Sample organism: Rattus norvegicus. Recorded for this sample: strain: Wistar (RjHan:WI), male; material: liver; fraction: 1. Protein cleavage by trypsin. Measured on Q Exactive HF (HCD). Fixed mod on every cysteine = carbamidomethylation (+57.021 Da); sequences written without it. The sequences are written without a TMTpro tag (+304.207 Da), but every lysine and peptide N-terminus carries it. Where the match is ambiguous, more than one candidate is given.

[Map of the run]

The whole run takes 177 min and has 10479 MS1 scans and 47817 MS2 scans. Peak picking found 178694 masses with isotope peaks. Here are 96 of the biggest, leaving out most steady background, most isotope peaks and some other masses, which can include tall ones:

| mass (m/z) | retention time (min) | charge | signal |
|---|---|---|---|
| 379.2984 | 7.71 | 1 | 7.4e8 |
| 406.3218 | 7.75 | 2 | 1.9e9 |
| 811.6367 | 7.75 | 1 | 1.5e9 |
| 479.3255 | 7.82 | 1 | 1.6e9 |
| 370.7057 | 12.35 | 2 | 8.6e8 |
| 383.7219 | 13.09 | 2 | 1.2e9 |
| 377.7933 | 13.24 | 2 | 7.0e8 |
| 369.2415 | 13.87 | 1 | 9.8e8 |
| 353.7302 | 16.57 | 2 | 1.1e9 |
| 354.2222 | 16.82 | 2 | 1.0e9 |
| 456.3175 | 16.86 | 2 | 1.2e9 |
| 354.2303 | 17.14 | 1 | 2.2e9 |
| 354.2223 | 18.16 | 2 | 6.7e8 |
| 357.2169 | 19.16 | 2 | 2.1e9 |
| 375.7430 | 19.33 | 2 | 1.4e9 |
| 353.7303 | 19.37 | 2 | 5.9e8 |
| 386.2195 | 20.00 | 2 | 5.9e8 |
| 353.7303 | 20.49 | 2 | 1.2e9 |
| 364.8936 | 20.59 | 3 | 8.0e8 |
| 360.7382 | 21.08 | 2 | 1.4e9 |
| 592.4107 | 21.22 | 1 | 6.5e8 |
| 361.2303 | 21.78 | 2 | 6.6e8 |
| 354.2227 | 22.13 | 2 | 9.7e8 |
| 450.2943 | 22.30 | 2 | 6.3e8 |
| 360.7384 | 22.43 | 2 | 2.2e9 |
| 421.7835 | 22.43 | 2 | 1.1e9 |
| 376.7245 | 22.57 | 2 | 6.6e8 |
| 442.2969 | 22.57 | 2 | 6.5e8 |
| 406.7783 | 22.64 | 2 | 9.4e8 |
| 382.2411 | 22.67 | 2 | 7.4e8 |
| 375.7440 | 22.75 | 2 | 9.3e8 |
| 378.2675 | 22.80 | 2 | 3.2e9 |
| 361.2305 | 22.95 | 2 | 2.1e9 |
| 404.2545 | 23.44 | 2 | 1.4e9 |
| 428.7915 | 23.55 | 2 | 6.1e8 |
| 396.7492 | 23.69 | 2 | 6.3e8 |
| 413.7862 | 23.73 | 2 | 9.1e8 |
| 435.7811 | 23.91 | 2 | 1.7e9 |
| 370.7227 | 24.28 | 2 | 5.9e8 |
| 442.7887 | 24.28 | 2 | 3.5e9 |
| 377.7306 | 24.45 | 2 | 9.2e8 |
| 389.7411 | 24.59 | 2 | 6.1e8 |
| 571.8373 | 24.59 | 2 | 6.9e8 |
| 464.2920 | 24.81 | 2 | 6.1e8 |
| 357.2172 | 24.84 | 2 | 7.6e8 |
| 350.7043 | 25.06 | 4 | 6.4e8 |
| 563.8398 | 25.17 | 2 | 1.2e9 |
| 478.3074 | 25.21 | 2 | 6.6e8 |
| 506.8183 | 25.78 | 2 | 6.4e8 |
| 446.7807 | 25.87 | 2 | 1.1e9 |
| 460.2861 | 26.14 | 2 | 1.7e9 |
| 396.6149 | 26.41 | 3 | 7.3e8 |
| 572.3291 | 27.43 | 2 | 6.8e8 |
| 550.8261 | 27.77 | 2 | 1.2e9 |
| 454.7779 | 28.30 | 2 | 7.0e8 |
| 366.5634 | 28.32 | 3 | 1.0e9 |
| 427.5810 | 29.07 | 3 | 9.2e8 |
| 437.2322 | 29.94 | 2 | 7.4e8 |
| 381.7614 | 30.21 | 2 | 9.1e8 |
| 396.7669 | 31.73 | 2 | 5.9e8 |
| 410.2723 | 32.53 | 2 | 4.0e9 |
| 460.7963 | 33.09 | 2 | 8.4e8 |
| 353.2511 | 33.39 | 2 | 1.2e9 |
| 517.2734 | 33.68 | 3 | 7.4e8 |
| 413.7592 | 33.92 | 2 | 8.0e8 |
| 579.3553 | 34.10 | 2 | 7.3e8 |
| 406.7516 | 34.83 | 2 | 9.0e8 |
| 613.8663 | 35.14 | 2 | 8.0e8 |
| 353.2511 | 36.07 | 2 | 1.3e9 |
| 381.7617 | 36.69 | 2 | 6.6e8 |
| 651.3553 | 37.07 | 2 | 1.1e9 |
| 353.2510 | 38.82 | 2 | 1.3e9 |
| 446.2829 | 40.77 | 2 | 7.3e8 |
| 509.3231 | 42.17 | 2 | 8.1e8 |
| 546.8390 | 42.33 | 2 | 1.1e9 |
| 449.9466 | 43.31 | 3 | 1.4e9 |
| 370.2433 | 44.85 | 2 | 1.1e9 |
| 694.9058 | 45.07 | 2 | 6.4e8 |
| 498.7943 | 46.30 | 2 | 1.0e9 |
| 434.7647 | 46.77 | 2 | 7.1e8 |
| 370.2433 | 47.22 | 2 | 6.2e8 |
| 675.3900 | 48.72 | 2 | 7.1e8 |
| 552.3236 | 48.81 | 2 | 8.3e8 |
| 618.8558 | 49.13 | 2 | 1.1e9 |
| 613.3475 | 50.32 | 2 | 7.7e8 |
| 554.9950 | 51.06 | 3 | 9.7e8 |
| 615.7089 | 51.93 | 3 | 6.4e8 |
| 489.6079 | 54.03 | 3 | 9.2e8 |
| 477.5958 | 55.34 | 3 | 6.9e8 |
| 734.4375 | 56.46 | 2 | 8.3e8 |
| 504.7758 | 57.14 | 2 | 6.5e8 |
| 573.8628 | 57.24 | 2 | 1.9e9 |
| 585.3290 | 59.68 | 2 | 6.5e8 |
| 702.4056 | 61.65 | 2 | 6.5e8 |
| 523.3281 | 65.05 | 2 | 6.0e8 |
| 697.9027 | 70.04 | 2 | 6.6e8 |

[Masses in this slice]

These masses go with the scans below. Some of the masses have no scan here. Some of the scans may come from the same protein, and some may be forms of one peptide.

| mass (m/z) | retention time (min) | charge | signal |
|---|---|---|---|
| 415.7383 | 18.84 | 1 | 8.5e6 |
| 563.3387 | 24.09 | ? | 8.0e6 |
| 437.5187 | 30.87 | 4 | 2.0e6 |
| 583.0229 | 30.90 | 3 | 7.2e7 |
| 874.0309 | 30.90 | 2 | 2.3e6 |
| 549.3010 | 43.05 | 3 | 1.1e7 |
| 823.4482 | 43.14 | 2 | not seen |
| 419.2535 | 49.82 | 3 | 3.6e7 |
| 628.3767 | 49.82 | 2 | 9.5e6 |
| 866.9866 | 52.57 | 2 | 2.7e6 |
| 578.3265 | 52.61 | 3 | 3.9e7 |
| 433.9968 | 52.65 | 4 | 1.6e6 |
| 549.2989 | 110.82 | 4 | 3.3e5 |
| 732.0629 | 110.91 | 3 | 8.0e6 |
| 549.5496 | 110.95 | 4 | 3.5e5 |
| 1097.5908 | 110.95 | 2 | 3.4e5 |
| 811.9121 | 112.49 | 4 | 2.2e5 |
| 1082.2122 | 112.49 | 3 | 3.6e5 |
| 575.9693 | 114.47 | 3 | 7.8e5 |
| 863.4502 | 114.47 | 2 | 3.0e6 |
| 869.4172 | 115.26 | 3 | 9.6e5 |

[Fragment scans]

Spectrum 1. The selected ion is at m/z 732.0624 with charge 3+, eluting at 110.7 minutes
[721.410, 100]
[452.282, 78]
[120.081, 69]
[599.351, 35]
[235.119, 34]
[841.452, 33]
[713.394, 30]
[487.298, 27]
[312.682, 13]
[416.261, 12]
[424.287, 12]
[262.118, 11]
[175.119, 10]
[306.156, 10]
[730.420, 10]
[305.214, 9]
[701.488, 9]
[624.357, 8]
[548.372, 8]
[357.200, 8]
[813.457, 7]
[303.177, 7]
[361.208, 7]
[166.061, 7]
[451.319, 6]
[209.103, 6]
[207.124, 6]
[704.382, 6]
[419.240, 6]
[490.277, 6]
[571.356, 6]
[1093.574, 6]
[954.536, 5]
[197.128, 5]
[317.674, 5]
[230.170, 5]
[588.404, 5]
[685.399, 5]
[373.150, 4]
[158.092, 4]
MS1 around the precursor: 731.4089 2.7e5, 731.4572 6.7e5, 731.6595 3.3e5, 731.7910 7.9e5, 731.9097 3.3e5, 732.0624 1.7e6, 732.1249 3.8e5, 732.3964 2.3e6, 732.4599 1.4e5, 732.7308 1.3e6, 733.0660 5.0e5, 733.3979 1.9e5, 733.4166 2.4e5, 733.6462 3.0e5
First choice: FFNQLFSGLDPHALAGR
Posterior probability: 0.99
From: Cysteine sulfinic acid decarboxylase (Csad, Q64611)
Matched peaks:
  721.410 y7
  452.282 b1
  120.081 Imm-F
  599.351 b2
  235.119 int. PH
  841.452 b4
  713.394 b3
  487.298 y5
  312.682 y6²⁺
  416.261 y4
  424.287 a1
  262.118 int. FN
  175.119 y1
  306.156 int. PHA
  305.214 tag ion
  624.357 y6
  813.457 a4
  303.177 y3
  361.208 y7²⁺
  209.103 int. HA
  207.124 int. PH-CO
  704.382 y7-NH3
  419.240 int. PHAL
  490.277 int. PHALA
  571.356 a2
  1093.574 y11
  954.536 b5
  685.399 a3
  158.092 y1-NH3

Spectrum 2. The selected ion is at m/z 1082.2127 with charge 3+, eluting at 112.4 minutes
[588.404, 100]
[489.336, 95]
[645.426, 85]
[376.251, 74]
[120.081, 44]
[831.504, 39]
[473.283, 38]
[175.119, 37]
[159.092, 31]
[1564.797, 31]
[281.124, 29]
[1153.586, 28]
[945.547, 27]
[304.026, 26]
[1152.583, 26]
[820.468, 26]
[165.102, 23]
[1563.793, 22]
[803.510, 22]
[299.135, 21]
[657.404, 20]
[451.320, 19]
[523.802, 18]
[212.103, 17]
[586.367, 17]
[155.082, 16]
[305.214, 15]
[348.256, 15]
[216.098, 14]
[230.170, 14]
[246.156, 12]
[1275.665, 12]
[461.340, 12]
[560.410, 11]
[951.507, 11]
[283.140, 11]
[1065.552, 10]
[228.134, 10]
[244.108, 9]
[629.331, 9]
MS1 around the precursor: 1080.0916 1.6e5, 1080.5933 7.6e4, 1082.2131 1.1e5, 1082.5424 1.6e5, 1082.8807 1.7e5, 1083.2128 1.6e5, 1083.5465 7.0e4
First choice: ALVGWNTGDGVFCPGGSISNMYAINLAR
Posterior probability: 0.99
From: Cysteine sulfinic acid decarboxylase (Csad, Q64611)
Matched peaks:
  588.404 b3
  489.336 b2
  645.426 b4
  376.251 b1
  120.081 Imm-F
  831.504 b5
  473.283 y4
  175.119 y1
  159.092 Imm-W
  1564.797 y15 iso1
  1153.586 y10 iso1
  945.547 b6
  1152.583 y10
  820.468 y7
  1563.793 y15
  803.510 a5
  299.135 int. PGGS
  657.404 y6
  212.103 int. PGG
  586.367 y5
  155.082 int. PG
  305.214 tag ion
  348.256 a1
  216.098 int. NT
  246.156 y2
  1275.665 b10
  461.340 a2
  560.410 a3
  951.507 y8
  1065.552 y9
  228.134 int. IN
  244.108 int. GW

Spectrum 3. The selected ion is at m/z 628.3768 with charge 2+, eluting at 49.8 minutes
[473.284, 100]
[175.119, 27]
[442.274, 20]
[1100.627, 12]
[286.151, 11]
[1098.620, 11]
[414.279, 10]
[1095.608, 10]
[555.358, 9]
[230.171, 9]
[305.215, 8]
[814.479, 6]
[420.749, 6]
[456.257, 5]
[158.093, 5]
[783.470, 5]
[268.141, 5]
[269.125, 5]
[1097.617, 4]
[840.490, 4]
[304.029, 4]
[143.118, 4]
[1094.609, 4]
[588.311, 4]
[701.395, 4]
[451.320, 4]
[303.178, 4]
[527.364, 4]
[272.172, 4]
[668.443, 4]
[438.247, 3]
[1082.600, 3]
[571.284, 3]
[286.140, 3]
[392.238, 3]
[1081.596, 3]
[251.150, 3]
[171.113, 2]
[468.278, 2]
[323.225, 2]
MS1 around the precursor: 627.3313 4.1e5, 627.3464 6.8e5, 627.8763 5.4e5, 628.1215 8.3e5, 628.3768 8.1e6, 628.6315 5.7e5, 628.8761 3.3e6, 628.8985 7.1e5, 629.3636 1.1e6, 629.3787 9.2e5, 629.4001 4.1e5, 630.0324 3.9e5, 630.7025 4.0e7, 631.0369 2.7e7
First choice: HLLDGIQR
Posterior probability: 0.99
From: Cysteine sulfinic acid decarboxylase (Csad, Q64611)
Matched peaks:
  473.284 y4
  175.119 y1
  442.274 b1
  286.151 y2-NH3
  414.279 a1
  555.358 b2
  305.215 tag ion
  814.479 y7
  420.749 b5²⁺
  456.257 y4-NH3
  158.093 y1-NH3
  783.470 b4
  840.490 b5
  143.118 int. GI-CO
  588.311 y5
  701.395 y6
  303.178 y2
  527.364 a2
  668.443 b3
  571.284 y5-NH3
  286.140 int. LDG
  392.238 b4²⁺
  171.113 int. GI

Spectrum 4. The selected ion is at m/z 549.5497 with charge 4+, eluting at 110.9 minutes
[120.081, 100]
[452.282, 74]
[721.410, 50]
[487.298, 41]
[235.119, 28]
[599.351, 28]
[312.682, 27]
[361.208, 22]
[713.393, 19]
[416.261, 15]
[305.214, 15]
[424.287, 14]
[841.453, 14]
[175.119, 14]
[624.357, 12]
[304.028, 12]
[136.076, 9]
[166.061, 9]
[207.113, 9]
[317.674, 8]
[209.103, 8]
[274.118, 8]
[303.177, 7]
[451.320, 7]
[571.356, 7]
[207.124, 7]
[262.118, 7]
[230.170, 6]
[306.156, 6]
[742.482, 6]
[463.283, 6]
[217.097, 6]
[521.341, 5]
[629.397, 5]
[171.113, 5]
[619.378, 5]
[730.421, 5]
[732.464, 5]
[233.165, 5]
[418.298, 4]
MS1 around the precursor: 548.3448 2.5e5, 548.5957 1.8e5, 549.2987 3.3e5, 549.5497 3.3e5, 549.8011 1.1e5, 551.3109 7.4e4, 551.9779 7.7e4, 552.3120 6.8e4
First choice: FFNQLFSGLDPHALAGR via the M+1 peak
Posterior probability: 0.99
From: Cysteine sulfinic acid decarboxylase (Csad, Q64611)
Matched peaks:
  120.081 Imm-F
  452.282 b1
  721.410 y7
  487.298 y5
  235.119 int. PH
  599.351 b2
  312.682 y6²⁺
  361.208 y7²⁺
  713.393 b3
  416.261 y4
  305.214 tag ion
  424.287 a1
  841.453 b4
  175.119 y1
  624.357 y6
  209.103 int. HA
  303.177 y3
  571.356 a2
  207.124 int. PH-CO
  262.118 int. FN
  306.156 int. PHA
  171.113 int. GL

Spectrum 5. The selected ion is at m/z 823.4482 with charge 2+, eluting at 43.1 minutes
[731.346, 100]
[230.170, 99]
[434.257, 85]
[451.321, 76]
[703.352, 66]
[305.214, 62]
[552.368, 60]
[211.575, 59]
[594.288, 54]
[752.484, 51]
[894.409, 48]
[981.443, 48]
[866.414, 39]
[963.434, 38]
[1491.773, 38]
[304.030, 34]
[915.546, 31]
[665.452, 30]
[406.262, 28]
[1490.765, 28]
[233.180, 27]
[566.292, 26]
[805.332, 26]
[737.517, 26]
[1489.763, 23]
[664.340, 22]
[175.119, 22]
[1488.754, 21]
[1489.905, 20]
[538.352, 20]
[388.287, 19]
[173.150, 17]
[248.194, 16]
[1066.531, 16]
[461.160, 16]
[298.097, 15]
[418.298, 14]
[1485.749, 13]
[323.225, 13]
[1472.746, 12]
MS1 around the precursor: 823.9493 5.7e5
First choice: ECHYSITK
Posterior probability: 0.99
From: Cysteine sulfinic acid decarboxylase (Csad, Q64611)
Matched peaks:
  731.346 b3
  434.257 b1
  451.321 y1
  703.352 a3
  305.214 tag ion
  552.368 y2
  594.288 b2
  752.484 y4
  894.409 b4
  981.443 b5
  866.414 a4
  963.434 b5-H2O
  915.546 y5
  665.452 y3
  406.262 a1
  566.292 a2
  461.160 int. CHY
  298.097 int. CH

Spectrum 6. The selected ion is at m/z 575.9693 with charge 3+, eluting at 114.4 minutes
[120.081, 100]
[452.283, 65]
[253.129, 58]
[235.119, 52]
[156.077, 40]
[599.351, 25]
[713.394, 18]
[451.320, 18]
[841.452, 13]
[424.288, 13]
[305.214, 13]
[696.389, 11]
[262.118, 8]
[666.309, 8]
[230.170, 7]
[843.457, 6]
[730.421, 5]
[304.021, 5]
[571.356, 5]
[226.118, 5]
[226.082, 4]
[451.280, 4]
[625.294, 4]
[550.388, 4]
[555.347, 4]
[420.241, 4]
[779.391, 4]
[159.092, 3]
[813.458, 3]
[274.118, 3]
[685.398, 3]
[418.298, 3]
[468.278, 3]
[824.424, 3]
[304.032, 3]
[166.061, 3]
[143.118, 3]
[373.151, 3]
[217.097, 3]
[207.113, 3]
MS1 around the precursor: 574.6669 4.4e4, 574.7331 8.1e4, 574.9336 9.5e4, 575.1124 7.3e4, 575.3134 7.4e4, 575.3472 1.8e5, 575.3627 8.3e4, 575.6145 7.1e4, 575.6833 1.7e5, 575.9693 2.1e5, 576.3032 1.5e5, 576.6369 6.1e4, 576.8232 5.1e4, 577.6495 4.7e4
Compared with scan 1, the neutral mass is about 468.28 Da lighter. Recurring here: that scan's b1, b2, b3 and b4. Shifted by that mass: scan 1's y6 to 156.077 (y1 here), y7 to 253.129 (y2 here), y11 to 625.294 (y6 here).
First choice: FFNQLFSGLDPH
Posterior probability: 0.99
From: Cysteine sulfinic acid decarboxylase (Csad, Q64611)
Matched peaks:
  120.081 Imm-F
  452.283 b1
  253.129 y2
  235.119 y2-H2O
  156.077 y1
  599.351 b2
  713.394 b3
  841.452 b4
  424.288 a1
  305.214 tag ion
  262.118 int. FN
  571.356 a2
  625.294 y6
  813.458 a4
  685.398 a3
  824.424 b4-NH3

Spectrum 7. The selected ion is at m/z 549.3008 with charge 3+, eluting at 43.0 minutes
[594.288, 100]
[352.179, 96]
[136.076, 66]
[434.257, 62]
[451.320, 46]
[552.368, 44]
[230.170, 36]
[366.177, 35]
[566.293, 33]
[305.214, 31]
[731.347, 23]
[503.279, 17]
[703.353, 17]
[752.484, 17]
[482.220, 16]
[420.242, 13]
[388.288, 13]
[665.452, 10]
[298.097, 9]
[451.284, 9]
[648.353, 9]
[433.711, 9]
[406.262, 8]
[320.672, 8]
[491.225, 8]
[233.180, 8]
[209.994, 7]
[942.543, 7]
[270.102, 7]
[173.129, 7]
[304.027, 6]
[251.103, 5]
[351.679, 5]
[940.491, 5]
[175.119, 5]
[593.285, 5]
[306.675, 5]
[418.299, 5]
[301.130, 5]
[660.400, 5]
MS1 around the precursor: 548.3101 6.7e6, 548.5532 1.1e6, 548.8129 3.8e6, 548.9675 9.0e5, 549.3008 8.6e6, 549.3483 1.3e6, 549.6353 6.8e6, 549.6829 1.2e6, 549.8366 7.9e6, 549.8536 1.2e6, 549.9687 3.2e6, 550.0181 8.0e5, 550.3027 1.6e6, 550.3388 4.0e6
The same neutral mass as scan 5, at another charge and at about the same time. Shared peaks include that scan's b1, b2, b3, y1, y2, y3 and y4.
First choice: ECHYSITK
Posterior probability: 0.99
From: Cysteine sulfinic acid decarboxylase (Csad, Q64611)
Matched peaks:
  594.288 b2
  136.076 Imm-Y
  434.257 b1
  451.320 y1
  552.368 y2
  366.177 b3²⁺
  566.293 a2
  305.214 tag ion
  731.347 b3
  703.353 a3
  752.484 y4
  482.220 b5-H2O²⁺
  665.452 y3
  298.097 int. CH
  406.262 a1
  491.225 b5²⁺
  270.102 int. CH-CO
  251.103 int. YS
  301.130 int. HY

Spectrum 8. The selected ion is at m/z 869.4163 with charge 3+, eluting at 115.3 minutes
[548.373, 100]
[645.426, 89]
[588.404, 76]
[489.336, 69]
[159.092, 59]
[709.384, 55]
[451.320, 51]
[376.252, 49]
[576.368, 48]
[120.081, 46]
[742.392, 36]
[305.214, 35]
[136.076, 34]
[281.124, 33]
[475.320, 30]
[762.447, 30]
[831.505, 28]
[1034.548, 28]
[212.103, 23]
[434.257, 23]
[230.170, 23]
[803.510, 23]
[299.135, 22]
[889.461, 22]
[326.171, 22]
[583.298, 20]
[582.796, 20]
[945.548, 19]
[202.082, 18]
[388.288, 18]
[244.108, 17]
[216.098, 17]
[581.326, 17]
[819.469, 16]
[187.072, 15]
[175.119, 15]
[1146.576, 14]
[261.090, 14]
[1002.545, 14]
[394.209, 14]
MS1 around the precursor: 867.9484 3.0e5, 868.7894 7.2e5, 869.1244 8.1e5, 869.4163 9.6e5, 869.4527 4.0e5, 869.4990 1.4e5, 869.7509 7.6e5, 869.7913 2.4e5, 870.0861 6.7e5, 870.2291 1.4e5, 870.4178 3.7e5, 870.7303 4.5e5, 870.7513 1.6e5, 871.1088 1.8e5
Relative to scan 2, the neutral mass is about 638.39 Da lighter. Recurring here: scan 2's b1, b2, b3, b4, b5 and b6.
First choice: ALVGWNTGDGVFCPGGSISNMY
Posterior probability: 0.85
Close rivals: something unlisted (0.15)
From: Cysteine sulfinic acid decarboxylase (Csad, Q64611)
Matched peaks:
  645.426 b4
  588.404 b3
  489.336 b2
  159.092 Imm-W
  376.252 b1
  120.081 Imm-F
  305.214 tag ion
  136.076 Imm-Y
  831.505 b5
  212.103 int. PGG
  803.510 a5
  299.135 int. PGGS
  945.548 b6
  202.082 int. GGS

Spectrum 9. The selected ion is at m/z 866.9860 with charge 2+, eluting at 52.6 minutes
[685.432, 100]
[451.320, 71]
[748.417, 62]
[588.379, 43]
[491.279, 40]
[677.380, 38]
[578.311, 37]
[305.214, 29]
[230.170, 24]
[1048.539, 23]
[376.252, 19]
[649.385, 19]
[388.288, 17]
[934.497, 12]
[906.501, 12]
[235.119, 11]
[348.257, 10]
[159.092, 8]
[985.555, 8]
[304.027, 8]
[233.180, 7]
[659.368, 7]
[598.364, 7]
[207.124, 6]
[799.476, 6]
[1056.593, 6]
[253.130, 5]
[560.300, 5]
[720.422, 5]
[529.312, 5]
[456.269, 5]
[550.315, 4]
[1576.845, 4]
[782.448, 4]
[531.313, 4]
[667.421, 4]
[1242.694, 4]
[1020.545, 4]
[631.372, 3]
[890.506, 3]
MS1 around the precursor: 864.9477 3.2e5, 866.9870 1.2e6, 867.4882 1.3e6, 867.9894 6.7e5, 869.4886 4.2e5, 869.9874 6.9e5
First choice: ADSVAWNPHK
Posterior probability: 0.99
From: Cysteine sulfinic acid decarboxylase (Csad, Q64611)
Matched peaks:
  685.432 y3
  451.320 y1
  748.417 b5
  588.379 y2
  491.279 b2
  677.380 b4
  578.311 b3
  305.214 tag ion
  1048.539 b7
  376.252 b1
  649.385 a4
  934.497 b6
  906.501 a6
  235.119 int. PH
  348.257 a1
  159.092 Imm-W
  985.555 y5
  659.368 b4-H2O
  207.124 int. PH-CO
  799.476 y4
  1056.593 y6
  560.300 b3-H2O
  720.422 a5
  550.315 a3
  782.448 y4-NH3
  667.421 y3-H2O
  1242.694 y8
  1020.545 a7

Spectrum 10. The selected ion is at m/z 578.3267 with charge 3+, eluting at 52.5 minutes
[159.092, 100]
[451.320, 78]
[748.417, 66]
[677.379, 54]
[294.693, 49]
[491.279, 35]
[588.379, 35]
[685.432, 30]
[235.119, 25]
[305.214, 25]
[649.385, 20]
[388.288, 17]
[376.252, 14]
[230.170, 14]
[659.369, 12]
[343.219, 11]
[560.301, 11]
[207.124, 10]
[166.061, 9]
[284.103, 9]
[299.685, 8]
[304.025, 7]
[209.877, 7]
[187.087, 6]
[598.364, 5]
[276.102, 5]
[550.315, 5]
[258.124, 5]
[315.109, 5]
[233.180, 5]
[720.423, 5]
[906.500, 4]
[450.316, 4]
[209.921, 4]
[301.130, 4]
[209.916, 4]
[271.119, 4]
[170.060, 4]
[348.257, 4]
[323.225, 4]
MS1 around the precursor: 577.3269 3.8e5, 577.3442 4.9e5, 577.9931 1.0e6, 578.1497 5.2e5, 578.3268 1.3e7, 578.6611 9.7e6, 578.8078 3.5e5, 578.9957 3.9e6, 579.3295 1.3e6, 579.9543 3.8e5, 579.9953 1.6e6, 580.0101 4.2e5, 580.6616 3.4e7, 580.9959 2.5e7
The same neutral mass as scan 9, at another charge and at about the same time. Shared peaks include that scan's b1, b2, b4, b5, y1, y2 and y3.
First choice: ADSVAWNPHK
Posterior probability: 0.99
From: Cysteine sulfinic acid decarboxylase (Csad, Q64611)
Matched peaks:
  159.092 Imm-W
  451.320 y1
  748.417 b5
  677.379 b4
  294.693 y2²⁺
  491.279 b2
  588.379 y2
  685.432 y3
  235.119 int. PH
  305.214 tag ion
  649.385 a4
  376.252 b1
  659.369 b4-H2O
  343.219 y3²⁺
  560.301 b3-H2O
  207.124 int. PH-CO
  550.315 a3
  258.124 int. AW
  720.423 a5
  301.130 int. WN
  348.257 a1

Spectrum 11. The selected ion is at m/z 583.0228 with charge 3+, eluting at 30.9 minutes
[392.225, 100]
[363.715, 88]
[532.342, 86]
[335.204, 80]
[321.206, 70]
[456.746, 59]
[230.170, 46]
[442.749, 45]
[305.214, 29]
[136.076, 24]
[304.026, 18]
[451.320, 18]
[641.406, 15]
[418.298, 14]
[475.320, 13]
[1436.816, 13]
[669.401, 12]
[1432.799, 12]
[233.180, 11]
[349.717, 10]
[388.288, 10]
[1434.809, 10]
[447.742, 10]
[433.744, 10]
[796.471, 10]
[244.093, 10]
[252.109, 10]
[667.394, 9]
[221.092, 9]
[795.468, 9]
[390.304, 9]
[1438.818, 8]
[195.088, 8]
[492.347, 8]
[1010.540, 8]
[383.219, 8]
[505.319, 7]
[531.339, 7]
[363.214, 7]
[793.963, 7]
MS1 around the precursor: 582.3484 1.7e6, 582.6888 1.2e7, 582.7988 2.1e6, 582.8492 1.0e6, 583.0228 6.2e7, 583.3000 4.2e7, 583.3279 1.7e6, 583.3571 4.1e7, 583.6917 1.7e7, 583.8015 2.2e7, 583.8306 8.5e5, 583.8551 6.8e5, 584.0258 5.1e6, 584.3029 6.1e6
First choice: KGTNASEK
Posterior probability: 0.90
From: Cysteine sulfinic acid decarboxylase (Csad, Q64611)
Matched peaks:
  305.214 tag ion
  451.320 y1
  667.394 y3
  1010.540 y7
  505.319 b4²⁺

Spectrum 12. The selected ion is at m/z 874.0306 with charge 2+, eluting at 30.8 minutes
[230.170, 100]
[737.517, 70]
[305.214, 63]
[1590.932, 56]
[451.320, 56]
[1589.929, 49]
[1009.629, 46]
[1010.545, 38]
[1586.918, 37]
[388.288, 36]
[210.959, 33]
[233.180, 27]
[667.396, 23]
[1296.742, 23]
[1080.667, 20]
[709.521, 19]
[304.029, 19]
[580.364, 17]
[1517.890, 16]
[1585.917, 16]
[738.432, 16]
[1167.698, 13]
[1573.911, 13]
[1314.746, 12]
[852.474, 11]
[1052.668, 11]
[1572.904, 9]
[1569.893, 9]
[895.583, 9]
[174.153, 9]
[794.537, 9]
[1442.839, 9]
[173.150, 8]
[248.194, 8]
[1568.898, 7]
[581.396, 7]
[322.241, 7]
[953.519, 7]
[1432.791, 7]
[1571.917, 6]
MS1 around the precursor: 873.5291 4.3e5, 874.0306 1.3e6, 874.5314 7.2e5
Same neutral mass as scan 11, in a different charge state and at about the same time. Shared peaks include scan 11's y1, y3 and y7.
First choice: KGTNASEK
Posterior probability: 0.99
From: Cysteine sulfinic acid decarboxylase (Csad, Q64611)
Matched peaks:
  737.517 b1
  305.214 tag ion
  451.320 y1
  1009.629 b4
  1010.545 y7
  667.396 y3
  1296.742 b7
  1080.667 b5
  709.521 a1
  580.364 y2
  738.432 y4
  1167.698 b6
  852.474 y5
  1052.668 a5
  895.583 b3
  794.537 b2
  953.519 y6

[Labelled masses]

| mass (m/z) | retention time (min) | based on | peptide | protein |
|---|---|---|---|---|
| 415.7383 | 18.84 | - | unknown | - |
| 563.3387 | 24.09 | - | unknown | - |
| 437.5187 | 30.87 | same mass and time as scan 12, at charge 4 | KGTNASEK | Csad |
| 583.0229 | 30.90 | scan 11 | KGTNASEK | Csad |
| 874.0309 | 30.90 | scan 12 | KGTNASEK | Csad |
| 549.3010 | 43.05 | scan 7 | ECHYSITK | Csad |
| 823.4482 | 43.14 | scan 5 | ECHYSITK | Csad |
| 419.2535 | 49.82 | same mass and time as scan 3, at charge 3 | HLLDGIQR | Csad |
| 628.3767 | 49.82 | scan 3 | HLLDGIQR | Csad |
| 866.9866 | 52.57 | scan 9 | ADSVAWNPHK | Csad |
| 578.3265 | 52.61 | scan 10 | ADSVAWNPHK | Csad |
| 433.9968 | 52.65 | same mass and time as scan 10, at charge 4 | ADSVAWNPHK | Csad |
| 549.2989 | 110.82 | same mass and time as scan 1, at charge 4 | FFNQLFSGLDPHALAGR | Csad |
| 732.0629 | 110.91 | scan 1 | FFNQLFSGLDPHALAGR | Csad |
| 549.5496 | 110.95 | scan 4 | FFNQLFSGLDPHALAGR via the M+1 peak | Csad |
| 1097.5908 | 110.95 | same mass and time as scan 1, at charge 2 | FFNQLFSGLDPHALAGR | Csad |
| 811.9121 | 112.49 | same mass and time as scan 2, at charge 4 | ALVGWNTGDGVFCPGGSISNMYAINLAR | Csad |
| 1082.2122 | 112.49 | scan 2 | ALVGWNTGDGVFCPGGSISNMYAINLAR | Csad |
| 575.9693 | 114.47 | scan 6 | FFNQLFSGLDPH | Csad |
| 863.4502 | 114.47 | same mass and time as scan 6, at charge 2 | FFNQLFSGLDPH | Csad |
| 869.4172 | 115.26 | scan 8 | ALVGWNTGDGVFCPGGSISNMY | Csad |

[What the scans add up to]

- Scans 1, 2, 3, 4, 5, 6, 7, 8, 9, 10, 11 and 12: 8 peptides of Cysteine sulfinic acid decarboxylase (Csad, Q64611). These scans cover residues 35-42, 89-105, 137-164, 189-196 and 288-305 of its 493 residues.